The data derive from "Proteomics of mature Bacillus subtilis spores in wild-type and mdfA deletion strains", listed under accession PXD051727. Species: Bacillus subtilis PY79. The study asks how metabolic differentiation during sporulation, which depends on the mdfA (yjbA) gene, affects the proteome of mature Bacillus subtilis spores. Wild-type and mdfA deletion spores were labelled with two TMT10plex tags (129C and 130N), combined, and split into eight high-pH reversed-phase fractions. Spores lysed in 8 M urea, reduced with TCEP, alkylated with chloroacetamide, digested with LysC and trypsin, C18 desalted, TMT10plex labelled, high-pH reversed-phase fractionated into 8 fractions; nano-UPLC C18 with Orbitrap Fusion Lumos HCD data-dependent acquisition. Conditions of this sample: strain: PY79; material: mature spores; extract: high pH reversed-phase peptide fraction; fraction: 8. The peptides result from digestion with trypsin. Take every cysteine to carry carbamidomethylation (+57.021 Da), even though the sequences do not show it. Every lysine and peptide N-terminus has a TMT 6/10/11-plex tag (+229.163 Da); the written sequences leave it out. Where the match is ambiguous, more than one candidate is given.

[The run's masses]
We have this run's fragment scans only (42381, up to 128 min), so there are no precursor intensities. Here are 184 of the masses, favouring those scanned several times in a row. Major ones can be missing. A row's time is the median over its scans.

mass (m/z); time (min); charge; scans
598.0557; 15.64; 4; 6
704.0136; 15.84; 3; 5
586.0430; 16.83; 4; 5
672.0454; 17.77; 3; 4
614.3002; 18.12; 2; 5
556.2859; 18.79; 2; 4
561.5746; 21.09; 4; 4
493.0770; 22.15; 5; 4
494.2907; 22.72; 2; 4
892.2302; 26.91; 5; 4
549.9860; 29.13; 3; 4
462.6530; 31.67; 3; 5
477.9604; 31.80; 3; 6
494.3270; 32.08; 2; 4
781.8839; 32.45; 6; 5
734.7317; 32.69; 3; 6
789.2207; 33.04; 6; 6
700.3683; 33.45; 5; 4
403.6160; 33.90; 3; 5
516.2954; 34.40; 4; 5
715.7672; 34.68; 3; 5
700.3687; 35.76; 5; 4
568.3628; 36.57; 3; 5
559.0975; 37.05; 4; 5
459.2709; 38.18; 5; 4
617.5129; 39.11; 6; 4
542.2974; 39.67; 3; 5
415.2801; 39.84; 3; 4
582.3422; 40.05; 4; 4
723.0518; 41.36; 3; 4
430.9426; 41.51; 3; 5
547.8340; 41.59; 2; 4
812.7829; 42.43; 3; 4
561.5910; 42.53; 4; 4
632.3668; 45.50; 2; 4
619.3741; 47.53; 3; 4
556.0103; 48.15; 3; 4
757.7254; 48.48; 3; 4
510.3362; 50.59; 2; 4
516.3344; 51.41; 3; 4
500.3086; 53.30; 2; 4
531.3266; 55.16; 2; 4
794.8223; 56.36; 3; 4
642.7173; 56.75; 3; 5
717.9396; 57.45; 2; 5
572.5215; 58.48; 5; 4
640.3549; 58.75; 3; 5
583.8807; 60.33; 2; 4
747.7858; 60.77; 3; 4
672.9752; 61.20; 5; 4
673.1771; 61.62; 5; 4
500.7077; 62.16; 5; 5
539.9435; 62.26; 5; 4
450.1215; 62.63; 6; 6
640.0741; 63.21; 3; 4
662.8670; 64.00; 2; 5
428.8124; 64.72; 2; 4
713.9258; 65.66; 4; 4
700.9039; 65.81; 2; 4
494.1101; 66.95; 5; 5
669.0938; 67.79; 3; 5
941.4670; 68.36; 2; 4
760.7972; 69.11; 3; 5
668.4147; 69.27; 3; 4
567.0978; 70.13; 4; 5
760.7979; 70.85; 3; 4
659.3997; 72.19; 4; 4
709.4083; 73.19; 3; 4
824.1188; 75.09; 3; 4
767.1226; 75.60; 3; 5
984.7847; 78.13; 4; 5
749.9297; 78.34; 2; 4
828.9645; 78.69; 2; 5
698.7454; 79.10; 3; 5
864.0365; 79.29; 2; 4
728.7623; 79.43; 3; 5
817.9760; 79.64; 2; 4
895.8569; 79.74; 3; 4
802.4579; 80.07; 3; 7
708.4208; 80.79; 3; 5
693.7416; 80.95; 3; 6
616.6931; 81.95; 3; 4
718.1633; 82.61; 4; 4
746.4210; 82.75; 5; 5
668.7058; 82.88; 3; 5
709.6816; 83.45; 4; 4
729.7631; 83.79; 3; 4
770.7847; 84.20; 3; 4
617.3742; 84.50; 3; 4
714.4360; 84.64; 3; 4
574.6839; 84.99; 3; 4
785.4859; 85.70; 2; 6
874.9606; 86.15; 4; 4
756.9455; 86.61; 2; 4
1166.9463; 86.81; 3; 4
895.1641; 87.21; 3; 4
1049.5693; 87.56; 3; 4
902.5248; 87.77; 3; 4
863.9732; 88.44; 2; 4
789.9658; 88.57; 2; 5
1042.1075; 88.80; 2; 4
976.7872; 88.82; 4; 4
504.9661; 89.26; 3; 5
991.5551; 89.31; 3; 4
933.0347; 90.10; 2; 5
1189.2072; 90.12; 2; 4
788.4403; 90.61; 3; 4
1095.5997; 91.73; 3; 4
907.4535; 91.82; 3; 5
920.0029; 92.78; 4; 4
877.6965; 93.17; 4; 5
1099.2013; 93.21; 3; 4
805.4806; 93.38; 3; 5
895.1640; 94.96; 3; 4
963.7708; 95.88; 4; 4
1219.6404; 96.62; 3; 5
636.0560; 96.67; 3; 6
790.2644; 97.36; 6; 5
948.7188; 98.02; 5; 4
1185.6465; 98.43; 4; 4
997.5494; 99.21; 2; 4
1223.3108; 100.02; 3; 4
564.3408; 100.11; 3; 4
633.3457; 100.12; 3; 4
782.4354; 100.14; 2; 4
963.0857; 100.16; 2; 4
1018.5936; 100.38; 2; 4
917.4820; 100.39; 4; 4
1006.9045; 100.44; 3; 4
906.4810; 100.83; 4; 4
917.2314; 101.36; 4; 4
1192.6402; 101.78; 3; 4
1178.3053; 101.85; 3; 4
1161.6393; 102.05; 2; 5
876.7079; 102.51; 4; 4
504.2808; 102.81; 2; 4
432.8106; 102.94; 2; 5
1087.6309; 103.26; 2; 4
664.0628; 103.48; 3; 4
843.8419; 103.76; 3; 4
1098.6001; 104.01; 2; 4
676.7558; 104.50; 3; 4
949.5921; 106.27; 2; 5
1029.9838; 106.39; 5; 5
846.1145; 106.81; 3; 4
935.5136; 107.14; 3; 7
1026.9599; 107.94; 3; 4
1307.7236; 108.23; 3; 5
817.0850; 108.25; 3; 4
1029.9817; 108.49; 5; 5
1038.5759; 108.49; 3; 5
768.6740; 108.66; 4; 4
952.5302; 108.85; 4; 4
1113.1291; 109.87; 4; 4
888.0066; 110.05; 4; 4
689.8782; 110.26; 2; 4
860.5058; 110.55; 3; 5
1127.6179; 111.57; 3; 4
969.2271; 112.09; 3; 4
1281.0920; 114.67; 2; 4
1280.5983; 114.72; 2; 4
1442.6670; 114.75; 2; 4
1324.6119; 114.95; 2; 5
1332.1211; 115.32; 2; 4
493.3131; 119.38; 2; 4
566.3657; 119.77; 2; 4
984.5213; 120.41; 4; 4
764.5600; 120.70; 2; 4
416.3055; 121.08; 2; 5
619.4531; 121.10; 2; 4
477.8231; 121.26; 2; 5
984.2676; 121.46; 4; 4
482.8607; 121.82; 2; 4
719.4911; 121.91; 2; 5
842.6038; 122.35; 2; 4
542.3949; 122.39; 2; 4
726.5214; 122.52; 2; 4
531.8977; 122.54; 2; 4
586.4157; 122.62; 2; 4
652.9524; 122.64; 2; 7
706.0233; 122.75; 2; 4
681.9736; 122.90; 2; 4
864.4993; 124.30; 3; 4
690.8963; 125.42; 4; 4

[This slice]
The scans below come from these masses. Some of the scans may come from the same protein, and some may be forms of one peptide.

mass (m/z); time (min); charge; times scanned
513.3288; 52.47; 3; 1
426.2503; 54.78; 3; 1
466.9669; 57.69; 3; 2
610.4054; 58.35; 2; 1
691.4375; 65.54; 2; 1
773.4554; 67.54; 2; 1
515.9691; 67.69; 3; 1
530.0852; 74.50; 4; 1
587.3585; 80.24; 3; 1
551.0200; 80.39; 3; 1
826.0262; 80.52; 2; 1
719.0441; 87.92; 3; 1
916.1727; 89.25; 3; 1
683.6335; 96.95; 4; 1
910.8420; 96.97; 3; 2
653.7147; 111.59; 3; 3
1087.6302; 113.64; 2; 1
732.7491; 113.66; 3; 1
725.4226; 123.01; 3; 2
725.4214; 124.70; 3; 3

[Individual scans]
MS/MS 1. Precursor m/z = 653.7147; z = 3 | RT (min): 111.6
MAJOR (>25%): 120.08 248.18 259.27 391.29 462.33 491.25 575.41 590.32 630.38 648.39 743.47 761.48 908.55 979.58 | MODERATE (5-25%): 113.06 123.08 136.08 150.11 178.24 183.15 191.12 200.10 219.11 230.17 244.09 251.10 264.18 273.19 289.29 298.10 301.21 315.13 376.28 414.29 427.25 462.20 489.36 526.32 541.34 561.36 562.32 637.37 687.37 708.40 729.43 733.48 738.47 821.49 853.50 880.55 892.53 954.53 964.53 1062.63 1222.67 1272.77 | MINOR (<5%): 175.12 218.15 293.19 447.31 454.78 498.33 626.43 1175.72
Peak identities: 120.08 -> imm. F, 175.12 -> y1, 230.17 -> tag ion, 427.25 -> b3-CH4SO, 491.25 -> b3, 526.32 -> b4-CH4SO, 562.32 -> a4, 590.32 -> b4, 637.37 -> y5, 687.37 -> b5, 708.40 -> y6, 821.49 -> y7, 892.53 -> y8, 954.53 -> b8, 1062.63 -> y10, 1175.72 -> y11, 1272.77 -> y12
Likeliest peptide: GGM[Oxidation]VPPLGIALATTIFR (secure, 99%)

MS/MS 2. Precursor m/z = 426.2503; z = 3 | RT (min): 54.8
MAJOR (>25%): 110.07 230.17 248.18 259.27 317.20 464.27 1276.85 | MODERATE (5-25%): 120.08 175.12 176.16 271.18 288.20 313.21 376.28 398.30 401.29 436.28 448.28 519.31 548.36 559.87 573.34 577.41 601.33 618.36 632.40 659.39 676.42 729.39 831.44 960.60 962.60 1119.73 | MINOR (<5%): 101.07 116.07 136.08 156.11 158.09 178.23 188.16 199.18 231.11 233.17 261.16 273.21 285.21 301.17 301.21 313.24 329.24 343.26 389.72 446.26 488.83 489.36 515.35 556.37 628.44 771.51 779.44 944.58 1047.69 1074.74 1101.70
Peak identities: 101.07 -> imm. Q, 110.07 -> imm. H, 120.08 -> imm. F, 158.09 -> y1-NH3, 175.12 -> y1, 230.17 -> tag ion, 271.18 -> y2-NH3, 288.20 -> y2, 301.17 -> b3 2+, 317.20 -> b1, 401.29 -> y3, 436.28 -> a2, 446.26 -> b2-H2O, 464.27 -> b2, 548.36 -> y4, 573.34 -> a3, 601.33 -> b3, 659.39 -> y5-NH3, 676.42 -> y5, 729.39 -> b4
Likeliest peptide: SFHQFLLR (secure, 99%)

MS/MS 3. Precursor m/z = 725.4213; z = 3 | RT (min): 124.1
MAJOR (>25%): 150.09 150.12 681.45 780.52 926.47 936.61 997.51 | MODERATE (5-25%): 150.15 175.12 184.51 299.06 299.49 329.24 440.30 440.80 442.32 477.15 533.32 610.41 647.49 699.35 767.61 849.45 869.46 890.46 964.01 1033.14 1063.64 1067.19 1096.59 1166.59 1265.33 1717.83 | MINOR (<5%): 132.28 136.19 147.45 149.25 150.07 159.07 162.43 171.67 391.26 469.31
Peak identities: 175.12 -> y1, 329.24 -> b1, 442.32 -> b2, 610.41 -> b4, 681.45 -> b5, 699.35 -> y5, 780.52 -> b6, 869.46 -> y7, 926.47 -> y8, 936.61 -> b8, 997.51 -> y9, 1096.59 -> y10
Likeliest peptide: VIPAAVVGAAVAGGLTEFFR (secure, 99%)

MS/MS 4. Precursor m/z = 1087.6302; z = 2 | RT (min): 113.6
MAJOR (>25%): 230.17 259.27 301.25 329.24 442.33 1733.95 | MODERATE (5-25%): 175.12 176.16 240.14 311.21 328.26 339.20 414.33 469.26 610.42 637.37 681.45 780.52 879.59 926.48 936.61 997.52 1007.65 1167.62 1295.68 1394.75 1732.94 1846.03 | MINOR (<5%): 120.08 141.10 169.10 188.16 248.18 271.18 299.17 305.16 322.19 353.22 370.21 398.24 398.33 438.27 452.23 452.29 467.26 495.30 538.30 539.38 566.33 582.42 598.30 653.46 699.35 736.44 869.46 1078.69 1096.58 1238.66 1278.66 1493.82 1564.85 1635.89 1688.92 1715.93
Same neutral mass as scan 3, in a different charge state, but 10 min earlier. Recurring here: scan 3's b6, b8, y1, y5, y7, y8, y9 and y10.
Peak identities: 120.08 -> imm. F, 141.10 -> PA-CO internal, 169.10 -> PA internal, 175.12 -> y1, 230.17 -> tag ion, 240.14 -> PAA internal, 299.17 -> VGAA internal, 301.25 -> a1, 305.16 -> y2-NH3, 322.19 -> y2, 329.24 -> b1, 339.20 -> PAAV internal, 353.22 -> IPAA internal, 414.33 -> a2, 438.27 -> PAAVV internal, 442.33 -> b2, 452.23 -> y3-NH3, 469.26 -> y3, 495.30 -> PAAVVG internal, 539.38 -> b3, 582.42 -> a4, 598.30 -> y4, 610.42 -> b4, 653.46 -> a5, 681.45 -> b5, 699.35 -> y5, 780.52 -> b6, 869.46 -> y7, 879.59 -> b7, 926.48 -> y8, 936.61 -> b8, 997.52 -> y9, 1007.65 -> b9, 1078.69 -> b10, 1096.58 -> y10, 1167.62 -> y11, 1238.66 -> y12, 1278.66 -> y13-NH3, 1295.68 -> y13, 1394.75 -> y14, 1493.82 -> y15, 1564.85 -> y16, 1635.89 -> y17, 1715.93 -> y18-NH3, 1732.94 -> y18, 1733.95 -> y18 isotope, 1846.03 -> y19
Likeliest peptide: VIPAAVVGAAVAGGLTEFFR (secure, 99%)

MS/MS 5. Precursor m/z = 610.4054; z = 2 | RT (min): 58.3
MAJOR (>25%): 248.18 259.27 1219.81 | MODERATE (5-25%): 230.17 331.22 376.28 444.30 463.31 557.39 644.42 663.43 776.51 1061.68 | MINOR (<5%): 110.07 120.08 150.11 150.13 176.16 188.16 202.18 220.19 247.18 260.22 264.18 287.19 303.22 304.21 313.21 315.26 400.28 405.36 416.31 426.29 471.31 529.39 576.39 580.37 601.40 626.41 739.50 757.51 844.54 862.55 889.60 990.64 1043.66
Peak identities: 230.17 -> tag ion, 303.22 -> a1, 331.22 -> b1, 376.28 -> y1, 416.31 -> a2, 426.29 -> b2-H2O, 444.30 -> b2, 463.31 -> y2, 529.39 -> a3, 557.39 -> b3, 576.39 -> y3, 601.40 -> parent-H2O 2+, 626.41 -> b4-H2O, 644.42 -> b4, 663.43 -> y4, 739.50 -> b5-H2O, 757.51 -> b5, 776.51 -> y5, 844.54 -> b6, 889.60 -> y6, 1219.81 -> parent
Likeliest peptide: TLISISK (secure, 99%)

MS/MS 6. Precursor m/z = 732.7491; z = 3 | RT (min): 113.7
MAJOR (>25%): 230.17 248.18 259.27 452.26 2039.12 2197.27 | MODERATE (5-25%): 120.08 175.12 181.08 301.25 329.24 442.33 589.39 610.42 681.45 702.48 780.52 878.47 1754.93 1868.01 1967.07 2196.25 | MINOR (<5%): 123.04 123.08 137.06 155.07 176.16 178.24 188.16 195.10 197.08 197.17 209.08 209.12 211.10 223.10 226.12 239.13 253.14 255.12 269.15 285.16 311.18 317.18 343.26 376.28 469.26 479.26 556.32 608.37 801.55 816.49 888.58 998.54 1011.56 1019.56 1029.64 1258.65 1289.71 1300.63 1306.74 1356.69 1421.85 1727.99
Peak identities: 120.08 -> imm. F, 175.12 -> y1, 230.17 -> tag ion, 301.25 -> a1, 329.24 -> b1, 442.33 -> b2, 469.26 -> y3, 610.42 -> b4, 681.45 -> b5, 780.52 -> b6, 1300.63 -> y13-NH3, 1727.99 -> b17, 1754.93 -> y18, 1868.01 -> y19, 2196.25 -> parent
Likeliest peptide: VIPAAVVGAAVAGGLTEFFR with a sodium ion in place of a proton (+21.982 Da); the site is not settled (uncertain, 40%)

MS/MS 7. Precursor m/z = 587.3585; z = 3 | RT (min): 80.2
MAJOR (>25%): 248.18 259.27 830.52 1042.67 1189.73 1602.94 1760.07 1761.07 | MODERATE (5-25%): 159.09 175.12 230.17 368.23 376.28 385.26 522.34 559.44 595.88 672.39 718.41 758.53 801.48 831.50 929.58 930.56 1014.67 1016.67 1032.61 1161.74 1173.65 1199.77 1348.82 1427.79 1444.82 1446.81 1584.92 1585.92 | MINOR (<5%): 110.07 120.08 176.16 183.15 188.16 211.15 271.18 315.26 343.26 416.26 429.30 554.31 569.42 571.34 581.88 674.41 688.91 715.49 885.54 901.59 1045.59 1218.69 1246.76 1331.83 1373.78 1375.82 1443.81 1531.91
Peak identities: 120.08 -> imm. F, 159.09 -> imm. W, 175.12 -> y1, 230.17 -> tag ion, 271.18 -> y2-NH3, 368.23 -> y3-NH3, 385.26 -> y3, 554.31 -> y4-NH3, 559.44 -> a1, 571.34 -> y4, 715.49 -> b2, 718.41 -> y5, 830.52 -> b3, 831.50 -> y6, 901.59 -> a4, 929.58 -> b4, 930.56 -> y7, 1014.67 -> a5, 1042.67 -> b5, 1045.59 -> y8, 1161.74 -> a6, 1173.65 -> y9, 1189.73 -> b6, 1375.82 -> b7, 1760.07 -> parent, 1761.07 -> parent isotope
Likeliest peptide: KQDVLFWPLR (secure, 99%)

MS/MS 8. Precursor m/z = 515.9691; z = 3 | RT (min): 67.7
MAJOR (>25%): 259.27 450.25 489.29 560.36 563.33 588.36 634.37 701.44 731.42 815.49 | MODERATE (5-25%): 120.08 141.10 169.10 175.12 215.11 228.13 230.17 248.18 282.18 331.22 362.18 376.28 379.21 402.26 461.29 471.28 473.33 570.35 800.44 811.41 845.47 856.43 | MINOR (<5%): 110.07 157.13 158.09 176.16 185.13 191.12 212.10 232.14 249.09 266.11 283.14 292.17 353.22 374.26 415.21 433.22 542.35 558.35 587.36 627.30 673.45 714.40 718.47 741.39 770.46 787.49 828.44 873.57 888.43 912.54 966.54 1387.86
Peak identities: 120.08 -> imm. F, 141.10 -> PA-CO internal, 157.13 -> AI-CO internal, 158.09 -> y1-NH3, 169.10 -> PA internal, 175.12 -> y1, 185.13 -> AI internal, 212.10 -> NP internal, 215.11 -> y2-NH3, 228.13 -> IN internal, 230.17 -> tag ion, 232.14 -> y2, 282.18 -> PAI internal, 283.14 -> NPA internal, 331.22 -> b1, 353.22 -> PAIA internal, 362.18 -> y3-NH3, 374.26 -> a2, 379.21 -> y3, 402.26 -> b2, 433.22 -> y4-NH3, 450.25 -> y4, 461.29 -> a3, 471.28 -> b3-H2O, 489.29 -> b3, 560.36 -> a4, 563.33 -> y5, 570.35 -> b4-H2O, 588.36 -> b4, 634.37 -> y6, 673.45 -> a5, 701.44 -> b5, 714.40 -> y7-NH3, 731.42 -> y7, 787.49 -> a6, 815.49 -> b6, 828.44 -> y8-NH3, 845.47 -> y8, 912.54 -> b7, 966.54 -> b8-NH3
Likeliest peptide: TASVINPAIAFGR (secure, 99%)

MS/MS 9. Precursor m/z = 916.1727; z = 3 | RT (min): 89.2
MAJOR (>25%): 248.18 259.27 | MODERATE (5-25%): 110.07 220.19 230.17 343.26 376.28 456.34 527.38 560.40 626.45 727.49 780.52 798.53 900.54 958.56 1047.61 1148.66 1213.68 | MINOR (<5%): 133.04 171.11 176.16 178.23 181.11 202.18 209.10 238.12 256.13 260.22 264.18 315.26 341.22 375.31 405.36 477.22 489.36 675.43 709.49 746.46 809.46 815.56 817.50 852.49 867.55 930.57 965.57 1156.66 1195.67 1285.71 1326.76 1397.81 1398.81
Peak identities: 110.07 -> imm. H, 133.04 -> imm. C(cam), 230.17 -> tag ion, 238.12 -> PTG-H2O internal, 256.13 -> PTG internal, 315.26 -> a1, 343.26 -> b1, 376.28 -> y1, 456.34 -> b2, 489.36 -> y2, 527.38 -> b3, 560.40 -> y3, 626.45 -> b4, 675.43 -> y4, 709.49 -> b5-H2O, 727.49 -> b5, 746.46 -> y5, 780.52 -> b6-H2O, 798.53 -> b6, 809.46 -> b14-H2O 2+, 817.50 -> y6, 900.54 -> y7-CH4SO, 930.57 -> a7, 958.56 -> b7, 1047.61 -> y8-CH4SO, 1148.66 -> y9-CH4SO, 1156.66 -> b9, 1195.67 -> b10-H2O, 1213.68 -> b10, 1285.71 -> y10-CH4SO, 1326.76 -> b11, 1397.81 -> b12, 1398.81 -> b12 isotope
Likeliest peptide: ILAVTACPTGIAHTFM[Oxidation]AADALK (secure, 99%)

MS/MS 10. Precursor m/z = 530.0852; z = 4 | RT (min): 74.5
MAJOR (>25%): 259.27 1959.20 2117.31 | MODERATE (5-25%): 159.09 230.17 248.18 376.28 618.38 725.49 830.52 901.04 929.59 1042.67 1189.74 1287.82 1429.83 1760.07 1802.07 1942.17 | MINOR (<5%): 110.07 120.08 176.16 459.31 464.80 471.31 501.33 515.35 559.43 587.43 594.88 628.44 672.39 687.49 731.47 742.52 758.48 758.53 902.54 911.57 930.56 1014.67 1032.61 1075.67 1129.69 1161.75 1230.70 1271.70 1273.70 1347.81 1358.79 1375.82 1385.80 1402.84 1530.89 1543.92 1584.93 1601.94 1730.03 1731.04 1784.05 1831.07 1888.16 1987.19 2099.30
Compared with scan 7, the neutral mass is about 357.26 Da heavier. Shared peaks include scan 7's b3, b4, b5, b6 and b7. Shifted by that mass: scan 7's y3 to 742.52 (y4 here), y5 to 1075.67 (y6 here), y7 to 1287.82 (y8 here), y8 to 1402.84 (y9 here), y9 to 1530.89 (y10 here).
Peak identities: 120.08 -> imm. F, 159.09 -> imm. W, 230.17 -> tag ion, 376.28 -> y1, 464.80 -> y5 2+, 515.35 -> y2-NH3, 559.43 -> a1, 587.43 -> b1, 594.88 -> y7 2+, 628.44 -> y3-NH3, 687.49 -> a2, 725.49 -> y4-NH3, 742.52 -> y4, 830.52 -> b3, 911.57 -> b4-H2O, 929.59 -> b4, 1014.67 -> a5, 1042.67 -> b5, 1075.67 -> y6, 1161.75 -> a6, 1189.74 -> b6, 1287.82 -> y8, 1347.81 -> a7, 1358.79 -> b7-NH3, 1375.82 -> b7, 1385.80 -> y9-NH3, 1402.84 -> y9, 1530.89 -> y10
Likeliest peptide: KQDVLFWPLRK (secure, 99%)

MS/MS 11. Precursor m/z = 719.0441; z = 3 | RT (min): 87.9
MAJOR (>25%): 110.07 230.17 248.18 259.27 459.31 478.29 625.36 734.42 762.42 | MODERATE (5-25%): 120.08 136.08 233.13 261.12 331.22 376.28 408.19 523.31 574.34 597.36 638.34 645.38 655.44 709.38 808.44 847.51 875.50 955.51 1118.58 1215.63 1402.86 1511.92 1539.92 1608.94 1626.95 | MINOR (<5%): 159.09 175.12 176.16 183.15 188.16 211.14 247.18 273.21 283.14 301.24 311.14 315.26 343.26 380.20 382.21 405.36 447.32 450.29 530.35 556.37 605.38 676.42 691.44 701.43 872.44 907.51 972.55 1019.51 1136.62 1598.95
Peak identities: 110.07 -> imm. H, 120.08 -> imm. F, 136.08 -> imm. Y, 183.15 -> LP-CO internal, 211.14 -> LP internal, 230.17 -> tag ion, 233.13 -> PY-CO internal, 261.12 -> PY internal, 283.14 -> YF-CO internal, 311.14 -> YF internal, 331.22 -> b1, 376.28 -> y1, 408.19 -> PYF internal, 450.29 -> a2, 459.31 -> y2-CH4SO, 478.29 -> b2, 523.31 -> y2, 574.34 -> y3-CH4SO, 597.36 -> a3, 625.36 -> b3, 638.34 -> y3, 645.38 -> y4-CH4SO, 709.38 -> y4, 734.42 -> a4, 762.42 -> b4, 808.44 -> y5-CH4SO, 847.51 -> a5, 872.44 -> y5, 875.50 -> b5, 955.51 -> y6-CH4SO, 972.55 -> b6, 1019.51 -> y6, 1118.58 -> y7-CH4SO, 1215.63 -> y8-CH4SO
Likeliest peptide: TFFHLPYFYADM[Oxidation]K as its M+1 isotope (secure, 99%)

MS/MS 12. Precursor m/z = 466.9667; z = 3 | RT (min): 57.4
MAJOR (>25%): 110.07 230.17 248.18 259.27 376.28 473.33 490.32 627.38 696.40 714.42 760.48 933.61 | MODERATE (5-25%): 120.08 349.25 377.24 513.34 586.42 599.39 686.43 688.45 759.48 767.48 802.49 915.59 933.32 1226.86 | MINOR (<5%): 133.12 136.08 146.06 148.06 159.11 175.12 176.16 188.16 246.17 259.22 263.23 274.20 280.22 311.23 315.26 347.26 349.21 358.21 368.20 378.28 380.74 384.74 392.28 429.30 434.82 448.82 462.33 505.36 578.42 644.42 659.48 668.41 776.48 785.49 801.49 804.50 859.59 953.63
Peak identities: 110.07 -> imm. H, 120.08 -> imm. F, 230.17 -> tag ion, 349.25 -> a1, 376.28 -> y1, 377.24 -> b1, 462.33 -> a2, 473.33 -> y2, 490.32 -> b2, 599.39 -> a3, 627.38 -> b3, 686.43 -> a4, 696.40 -> b4-H2O, 714.42 -> b4
Likeliest peptide: FIHSVLPK (secure, 99%)

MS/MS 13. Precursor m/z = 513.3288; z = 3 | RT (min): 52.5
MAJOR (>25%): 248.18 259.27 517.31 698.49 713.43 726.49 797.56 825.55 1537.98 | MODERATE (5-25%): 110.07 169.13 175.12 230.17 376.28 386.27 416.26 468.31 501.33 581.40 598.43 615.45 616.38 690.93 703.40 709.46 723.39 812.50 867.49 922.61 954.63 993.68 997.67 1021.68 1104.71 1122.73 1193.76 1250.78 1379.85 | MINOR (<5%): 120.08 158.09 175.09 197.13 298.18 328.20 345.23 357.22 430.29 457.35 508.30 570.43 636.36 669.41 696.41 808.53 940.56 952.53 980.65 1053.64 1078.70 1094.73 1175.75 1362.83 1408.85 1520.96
Peak identities: 158.09 -> y1-NH3, 169.13 -> VP-CO internal, 175.12 -> y1, 197.13 -> VP internal, 230.17 -> tag ion, 298.18 -> PVT internal, 328.20 -> y3-NH3, 345.23 -> y3, 357.22 -> y7 2+, 386.27 -> b1, 416.26 -> y4, 457.35 -> a2, 468.31 -> b2-NH3, 517.31 -> y5, 570.43 -> a3, 581.40 -> b3-NH3, 598.43 -> b3, 616.38 -> y6, 696.41 -> y7-NH3, 698.49 -> a4, 709.46 -> b4-NH3, 713.43 -> y7, 726.49 -> b4, 797.56 -> a5, 808.53 -> b5-NH3, 812.50 -> y8, 825.55 -> b5, 922.61 -> b6, 940.56 -> y9, 993.68 -> a7, 1021.68 -> b7, 1053.64 -> y10, 1094.73 -> a8, 1104.71 -> b8-H2O, 1122.73 -> b8, 1175.75 -> b9-H2O, 1193.76 -> b9, 1250.78 -> b10, 1537.98 -> parent
Likeliest peptide: RVLQVPVTAGIR (secure, 99%)

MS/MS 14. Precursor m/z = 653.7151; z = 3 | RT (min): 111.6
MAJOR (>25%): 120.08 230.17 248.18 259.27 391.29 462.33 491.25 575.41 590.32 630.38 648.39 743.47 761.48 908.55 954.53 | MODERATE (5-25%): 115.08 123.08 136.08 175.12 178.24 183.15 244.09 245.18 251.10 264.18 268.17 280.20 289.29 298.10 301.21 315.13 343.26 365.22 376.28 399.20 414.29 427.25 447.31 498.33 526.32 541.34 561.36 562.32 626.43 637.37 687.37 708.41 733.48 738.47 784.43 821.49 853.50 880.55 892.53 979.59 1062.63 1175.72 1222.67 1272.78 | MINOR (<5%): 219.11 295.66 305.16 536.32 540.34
Same precursor as scan 1 and at about the same time. Recurring here: that scan's y1, y5, y6, y7, y8, y10, y11 and y12.
Peak identities: 120.08 -> imm. F, 175.12 -> y1, 230.17 -> tag ion, 268.17 -> PLG internal, 305.16 -> y2-NH3, 365.22 -> PPLG internal, 427.25 -> b3-CH4SO, 491.25 -> b3, 526.32 -> b4-CH4SO, 536.32 -> y4, 562.32 -> a4, 590.32 -> b4, 637.37 -> y5, 687.37 -> b5, 708.41 -> y6, 784.43 -> b6, 821.49 -> y7, 892.53 -> y8, 954.53 -> b8, 1062.63 -> y10, 1175.72 -> y11, 1272.78 -> y12
Likeliest peptide: GGM[Oxidation]VPPLGIALATTIFR (secure, 99%)

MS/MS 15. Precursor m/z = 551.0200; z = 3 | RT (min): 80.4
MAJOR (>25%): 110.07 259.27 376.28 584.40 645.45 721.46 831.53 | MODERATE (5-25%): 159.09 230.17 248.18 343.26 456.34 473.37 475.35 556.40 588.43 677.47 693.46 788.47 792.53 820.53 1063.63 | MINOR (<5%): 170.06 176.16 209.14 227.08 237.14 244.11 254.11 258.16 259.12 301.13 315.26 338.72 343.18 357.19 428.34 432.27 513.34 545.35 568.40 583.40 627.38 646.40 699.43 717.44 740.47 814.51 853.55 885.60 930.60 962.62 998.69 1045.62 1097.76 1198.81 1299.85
Peak identities: 110.07 -> imm. H, 159.09 -> imm. W, 209.14 -> HV-CO internal, 230.17 -> tag ion, 237.14 -> HV internal, 244.11 -> WG internal, 315.26 -> a1, 343.18 -> VWG internal, 343.26 -> b1, 357.19 -> WGI internal, 376.28 -> y1, 428.34 -> a2, 456.34 -> b2, 475.35 -> y2, 545.35 -> parent-NH3 3+, 556.40 -> a3, 584.40 -> b3, 588.43 -> y3, 645.45 -> y4, 646.40 -> y9-NH3 2+, 693.46 -> a4, 721.46 -> b4, 792.53 -> a5, 814.51 -> y5-NH3, 820.53 -> b5, 831.53 -> y5, 930.60 -> y6, 1045.62 -> b7-H2O, 1063.63 -> b7
Likeliest peptide: LLQHVWGIVK (secure, 99%)

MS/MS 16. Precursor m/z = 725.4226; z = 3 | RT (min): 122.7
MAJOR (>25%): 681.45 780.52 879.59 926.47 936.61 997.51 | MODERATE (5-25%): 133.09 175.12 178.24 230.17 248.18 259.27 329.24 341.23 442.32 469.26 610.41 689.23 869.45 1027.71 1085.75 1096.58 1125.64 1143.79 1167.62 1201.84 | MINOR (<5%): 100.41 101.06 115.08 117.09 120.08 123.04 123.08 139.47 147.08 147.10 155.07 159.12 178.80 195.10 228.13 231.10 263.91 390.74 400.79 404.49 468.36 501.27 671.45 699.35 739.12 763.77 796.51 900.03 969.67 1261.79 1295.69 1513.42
The same neutral mass as scan 4, in a different charge state, but 9 min later. Shared peaks include that scan's y1, y3, y5, y7, y8, y9, y10 and y11.
Peak identities: 120.08 -> imm. F, 175.12 -> y1, 228.13 -> VGA internal, 230.17 -> tag ion, 231.10 -> TE internal, 329.24 -> b1, 442.32 -> b2, 469.26 -> y3, 610.41 -> b4, 681.45 -> b5, 699.35 -> y5, 780.52 -> b6, 869.45 -> y7, 879.59 -> b7, 926.47 -> y8, 936.61 -> b8, 997.51 -> y9, 1096.58 -> y10, 1167.62 -> y11
Likeliest peptide: VIPAAVVGAAVAGGLTEFFR (secure, 99%)

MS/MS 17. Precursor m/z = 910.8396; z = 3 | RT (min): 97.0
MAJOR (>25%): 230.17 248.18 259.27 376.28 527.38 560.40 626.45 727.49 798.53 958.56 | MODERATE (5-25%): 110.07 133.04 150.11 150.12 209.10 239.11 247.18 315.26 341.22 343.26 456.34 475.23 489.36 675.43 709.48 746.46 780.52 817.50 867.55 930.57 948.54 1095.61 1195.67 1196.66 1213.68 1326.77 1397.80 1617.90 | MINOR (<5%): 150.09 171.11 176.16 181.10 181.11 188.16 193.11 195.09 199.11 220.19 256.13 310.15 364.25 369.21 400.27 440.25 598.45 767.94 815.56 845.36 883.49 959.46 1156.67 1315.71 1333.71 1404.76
Against scan 9, the neutral mass is about 16.00 Da lighter. Recurring here: scan 9's b11, b12, y1, y2, y3, y4, y5 and y6.
Peak identities: 110.07 -> imm. H, 133.04 -> imm. C(cam), 171.11 -> AV internal, 181.10 -> PT-H2O internal, 181.11 -> AH-CO internal, 199.11 -> PT internal, 209.10 -> AH internal, 230.17 -> tag ion, 239.11 -> HT internal, 256.13 -> PTG internal, 310.15 -> AHT internal, 315.26 -> a1, 343.26 -> b1, 369.21 -> PTGI internal, 376.28 -> y1, 440.25 -> PTGIA internal, 456.34 -> b2, 489.36 -> y2, 527.38 -> b3, 560.40 -> y3, 598.45 -> a4, 626.45 -> b4, 675.43 -> y4, 709.48 -> b5-H2O, 727.49 -> b5, 746.46 -> y5, 767.94 -> b13 2+, 780.52 -> b6-H2O, 798.53 -> b6, 817.50 -> y6, 930.57 -> a7, 948.54 -> y7, 958.56 -> b7, 1095.61 -> y8, 1156.67 -> b9, 1195.67 -> b10-H2O, 1196.66 -> y9, 1213.68 -> b10, 1315.71 -> y10-H2O, 1326.77 -> b11, 1333.71 -> y10, 1397.80 -> b12, 1404.76 -> y11, 1617.90 -> b14-H2O
Likeliest peptide: ILAVTACPTGIAHTFMAADALK (secure, 99%)

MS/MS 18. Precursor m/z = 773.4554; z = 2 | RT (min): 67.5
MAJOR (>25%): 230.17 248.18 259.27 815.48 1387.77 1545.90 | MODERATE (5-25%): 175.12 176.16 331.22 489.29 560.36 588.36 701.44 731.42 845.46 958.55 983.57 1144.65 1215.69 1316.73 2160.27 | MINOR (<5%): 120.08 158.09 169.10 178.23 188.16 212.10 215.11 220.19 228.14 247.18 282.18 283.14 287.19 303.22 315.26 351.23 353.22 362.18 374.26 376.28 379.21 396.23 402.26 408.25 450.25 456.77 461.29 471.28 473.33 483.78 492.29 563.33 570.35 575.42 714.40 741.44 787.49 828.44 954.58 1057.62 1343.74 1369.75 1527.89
The same neutral mass as scan 8, in a different charge state and at about the same time. Recurring here: that scan's b5, b6, y1, y3, y4, y5, y7 and y8.
Peak identities: 120.08 -> imm. F, 158.09 -> y1-NH3, 175.12 -> y1, 215.11 -> y2-NH3, 230.17 -> tag ion, 282.18 -> PAI internal, 283.14 -> NPA internal, 303.22 -> a1, 331.22 -> b1, 353.22 -> PAIA internal, 362.18 -> y3-NH3, 374.26 -> a2, 379.21 -> y3, 396.23 -> INPA internal, 402.26 -> b2, 450.25 -> y4, 461.29 -> a3, 471.28 -> b3-H2O, 489.29 -> b3, 560.36 -> a4, 563.33 -> y5, 570.35 -> b4-H2O, 588.36 -> b4, 701.44 -> b5, 714.40 -> y7-NH3, 731.42 -> y7, 787.49 -> a6, 815.48 -> b6, 828.44 -> y8-NH3, 845.46 -> y8, 958.55 -> y9, 983.57 -> b8, 1057.62 -> y10, 1144.65 -> y11, 1215.69 -> y12, 1545.90 -> parent
Likeliest peptide: TASVINPAIAFGR (probable, 90%)

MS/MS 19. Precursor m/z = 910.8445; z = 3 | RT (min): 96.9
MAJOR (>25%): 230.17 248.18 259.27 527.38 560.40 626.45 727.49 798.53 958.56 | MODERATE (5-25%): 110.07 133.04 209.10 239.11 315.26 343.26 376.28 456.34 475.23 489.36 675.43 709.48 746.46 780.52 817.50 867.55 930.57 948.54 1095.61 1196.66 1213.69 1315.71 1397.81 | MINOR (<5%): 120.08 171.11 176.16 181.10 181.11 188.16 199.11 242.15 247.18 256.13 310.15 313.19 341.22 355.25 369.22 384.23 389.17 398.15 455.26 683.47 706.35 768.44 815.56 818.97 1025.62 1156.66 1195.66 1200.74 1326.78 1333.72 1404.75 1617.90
Same precursor as scan 17 and at about the same time. Shared peaks include that scan's y4, y5, y6, y7, y8, y9, y10 and y11.
Peak identities: 110.07 -> imm. H, 120.08 -> imm. F, 133.04 -> imm. C(cam), 171.11 -> AV internal, 181.10 -> PT-H2O internal, 181.11 -> AH-CO internal, 199.11 -> PT internal, 209.10 -> AH internal, 230.17 -> tag ion, 239.11 -> HT internal, 242.15 -> GIA internal, 256.13 -> PTG internal, 310.15 -> AHT internal, 315.26 -> a1, 343.26 -> b1, 369.22 -> PTGI internal, 376.28 -> y1, 456.34 -> b2, 489.36 -> y2, 527.38 -> b3, 560.40 -> y3, 626.45 -> b4, 675.43 -> y4, 709.48 -> b5-H2O, 727.49 -> b5, 746.46 -> y5, 780.52 -> b6-H2O, 798.53 -> b6, 817.50 -> y6, 930.57 -> a7, 948.54 -> y7, 958.56 -> b7, 1095.61 -> y8, 1156.66 -> b9, 1196.66 -> y9, 1213.69 -> b10, 1315.71 -> y10-H2O, 1326.78 -> b11, 1333.72 -> y10, 1397.81 -> b12, 1404.75 -> y11, 1617.90 -> b14-H2O
Likeliest peptide: ILAVTACPTGIAHTFMAADALK (secure, 99%)

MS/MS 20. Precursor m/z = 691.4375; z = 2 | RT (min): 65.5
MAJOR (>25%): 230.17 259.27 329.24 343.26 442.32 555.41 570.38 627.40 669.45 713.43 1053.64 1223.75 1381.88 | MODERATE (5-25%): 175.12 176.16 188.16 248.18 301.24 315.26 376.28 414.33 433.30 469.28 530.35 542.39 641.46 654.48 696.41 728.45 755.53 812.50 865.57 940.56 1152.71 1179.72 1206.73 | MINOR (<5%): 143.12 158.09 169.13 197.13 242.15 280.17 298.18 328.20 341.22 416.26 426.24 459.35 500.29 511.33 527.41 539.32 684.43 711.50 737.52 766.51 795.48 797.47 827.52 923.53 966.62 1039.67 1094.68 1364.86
Against scan 13, the neutral mass is about 156.10 Da lighter. Recurring here: scan 13's y1, y4, y7, y8, y9 and y10. Shifted by that mass: that scan's b3 to 442.32 (b2 here), b4 to 570.38 (b3 here), b5 to 669.45 (b4 here), b6 to 766.51 (b5 here), b7 to 865.57 (b6 here).
Peak identities: 158.09 -> y1-NH3, 175.12 -> y1, 230.17 -> tag ion, 242.15 -> AGI internal, 280.17 -> PVT-H2O internal, 298.18 -> PVT internal, 301.24 -> a1, 328.20 -> y3-NH3, 329.24 -> b1, 341.22 -> LQV internal, 414.33 -> a2, 416.26 -> y4, 426.24 -> PVTAG internal, 442.32 -> b2, 500.29 -> y5-NH3, 539.32 -> PVTAGI internal, 542.39 -> a3, 570.38 -> b3, 641.46 -> a4, 669.45 -> b4, 696.41 -> y7-NH3, 713.43 -> y7, 766.51 -> b5, 795.48 -> y8-NH3, 812.50 -> y8, 865.57 -> b6, 923.53 -> y9-NH3, 940.56 -> y9, 966.62 -> b7, 1053.64 -> y10, 1094.68 -> b9, 1381.88 -> parent
Likeliest peptide: VLQVPVTAGIR (secure, 99%)

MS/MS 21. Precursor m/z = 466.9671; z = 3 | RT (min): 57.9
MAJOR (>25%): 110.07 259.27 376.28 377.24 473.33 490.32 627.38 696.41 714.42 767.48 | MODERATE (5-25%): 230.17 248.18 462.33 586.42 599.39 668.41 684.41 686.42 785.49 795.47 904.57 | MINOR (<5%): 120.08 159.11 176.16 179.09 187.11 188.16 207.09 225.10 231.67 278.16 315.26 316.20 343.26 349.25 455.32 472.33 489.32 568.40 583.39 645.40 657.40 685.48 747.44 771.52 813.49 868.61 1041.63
Same precursor as scan 12. Recurring here: scan 12's b1, b2, b3, b4, y1 and y2.
Peak identities: 110.07 -> imm. H, 120.08 -> imm. F, 159.11 -> SV-CO internal, 187.11 -> SV internal, 207.09 -> HS-H2O internal, 225.10 -> HS internal, 230.17 -> tag ion, 349.25 -> a1, 376.28 -> y1, 377.24 -> b1, 455.32 -> y2-H2O, 462.33 -> a2, 473.33 -> y2, 490.32 -> b2, 568.40 -> y3-H2O, 586.42 -> y3, 599.39 -> a3, 627.38 -> b3, 685.48 -> y4, 686.42 -> a4, 696.41 -> b4-H2O, 714.42 -> b4, 785.49 -> a5, 795.47 -> b5-H2O, 813.49 -> b5
Likeliest peptide: FIHSVLPK (secure, 99%)

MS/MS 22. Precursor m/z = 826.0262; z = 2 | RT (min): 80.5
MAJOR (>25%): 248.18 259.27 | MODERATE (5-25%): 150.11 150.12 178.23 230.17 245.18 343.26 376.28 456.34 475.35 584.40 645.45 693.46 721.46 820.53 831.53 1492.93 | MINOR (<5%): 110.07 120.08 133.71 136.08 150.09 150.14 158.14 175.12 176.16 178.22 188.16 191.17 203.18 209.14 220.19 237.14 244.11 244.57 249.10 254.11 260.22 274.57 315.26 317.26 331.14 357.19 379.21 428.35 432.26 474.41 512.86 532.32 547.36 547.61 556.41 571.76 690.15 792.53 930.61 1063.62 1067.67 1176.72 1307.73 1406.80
The same neutral mass as scan 15, at another charge and at about the same time. Shared peaks include scan 15's b3, b4, b5, y1, y2, y4, y5 and y6.
Peak identities: 110.07 -> imm. H, 230.17 -> tag ion, 315.26 -> a1, 343.26 -> b1, 357.19 -> WGI internal, 376.28 -> y1, 379.21 -> LQH internal, 428.35 -> a2, 456.34 -> b2, 475.35 -> y2, 532.32 -> b7 2+, 556.41 -> a3, 584.40 -> b3, 645.45 -> y4, 693.46 -> a4, 721.46 -> b4, 792.53 -> a5, 820.53 -> b5, 831.53 -> y5, 930.61 -> y6, 1067.67 -> y7, 1176.72 -> b8
Likeliest peptide: LLQHVWGIVK (secure, 99%)

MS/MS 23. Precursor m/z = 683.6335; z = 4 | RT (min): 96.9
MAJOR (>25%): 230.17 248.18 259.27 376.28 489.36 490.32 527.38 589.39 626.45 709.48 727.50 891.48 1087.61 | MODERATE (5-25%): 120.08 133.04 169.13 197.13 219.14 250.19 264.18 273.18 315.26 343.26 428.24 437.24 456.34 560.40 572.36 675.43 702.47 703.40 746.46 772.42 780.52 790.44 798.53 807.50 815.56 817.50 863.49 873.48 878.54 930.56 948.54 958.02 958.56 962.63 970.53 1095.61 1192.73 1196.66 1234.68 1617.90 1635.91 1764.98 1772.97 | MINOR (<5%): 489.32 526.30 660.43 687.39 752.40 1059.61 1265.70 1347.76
Peak identities: 120.08 -> imm. F, 133.04 -> imm. C(cam), 230.17 -> tag ion, 315.26 -> a1, 343.26 -> b1, 376.28 -> y1, 456.34 -> b2, 489.36 -> y2, 527.38 -> b3, 560.40 -> y3, 626.45 -> b4, 675.43 -> y4, 709.48 -> b5-H2O, 727.50 -> b5, 746.46 -> y5, 780.52 -> b6-H2O, 798.53 -> b6, 817.50 -> y6, 948.54 -> y7, 958.56 -> b7, 1095.61 -> y8, 1196.66 -> y9, 1617.90 -> b14-H2O, 1635.91 -> b14, 1764.98 -> b15-H2O, 1772.97 -> y15
Likeliest peptide: ILAVTACPTGIAHTFMAADALK as its M+1 isotope (secure, 99%)

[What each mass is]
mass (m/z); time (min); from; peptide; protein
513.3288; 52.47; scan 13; RVLQVPVTAGIR; fruA
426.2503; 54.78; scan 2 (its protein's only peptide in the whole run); SFHQFLLR; xerD (rests on one peptide)
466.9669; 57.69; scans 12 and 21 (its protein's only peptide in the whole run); FIHSVLPK; rpe (rests on one peptide)
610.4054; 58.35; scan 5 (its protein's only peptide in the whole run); TLISISK; ywnC (rests on one peptide)
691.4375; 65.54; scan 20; VLQVPVTAGIR; fruA
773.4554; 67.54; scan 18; TASVINPAIAFGR; fruA
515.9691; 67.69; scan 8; TASVINPAIAFGR; fruA
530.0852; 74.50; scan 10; KQDVLFWPLRK; yqjF
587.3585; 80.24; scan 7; KQDVLFWPLR; yqjF
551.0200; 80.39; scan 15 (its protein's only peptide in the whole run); LLQHVWGIVK; ispF (rests on one peptide)
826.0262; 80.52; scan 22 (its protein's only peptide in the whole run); LLQHVWGIVK; ispF (rests on one peptide)
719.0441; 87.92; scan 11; TFFHLPYFYADM[Oxidation]K as its M+1 isotope; yqjF
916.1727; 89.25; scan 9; ILAVTACPTGIAHTFM[Oxidation]AADALK; fruA
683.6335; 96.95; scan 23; ILAVTACPTGIAHTFMAADALK as its M+1 isotope; fruA
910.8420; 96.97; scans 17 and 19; ILAVTACPTGIAHTFMAADALK; fruA
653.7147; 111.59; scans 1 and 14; GGM[Oxidation]VPPLGIALATTIFR; fruA
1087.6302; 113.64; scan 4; VIPAAVVGAAVAGGLTEFFR; fruA
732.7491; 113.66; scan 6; VIPAAVVGAAVAGGLTEFFR with a sodium ion in place of a proton (+21.982 Da); the site is not settled (only a guess); fruA, if the peptide is right
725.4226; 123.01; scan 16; VIPAAVVGAAVAGGLTEFFR; fruA
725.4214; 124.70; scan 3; VIPAAVVGAAVAGGLTEFFR; fruA

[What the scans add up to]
- Scans 1, 3, 4, 8, 9, 13, 14, 16, 17, 18, 19, 20 and 23: 6 peptides of PTS system fructose-specific EIIABC component (fruA, P71012). These scans cover residues 70-82, 172-193, 245-256, 516-532 and 569-588 of its 635 residues. Scan 6 may belong here too.
- Scans 7, 10 and 11: 3 peptides of Uncharacterized protein YqjF (yqjF, P54543). These scans cover residues 116-128 and 230-240 of its 242 residues.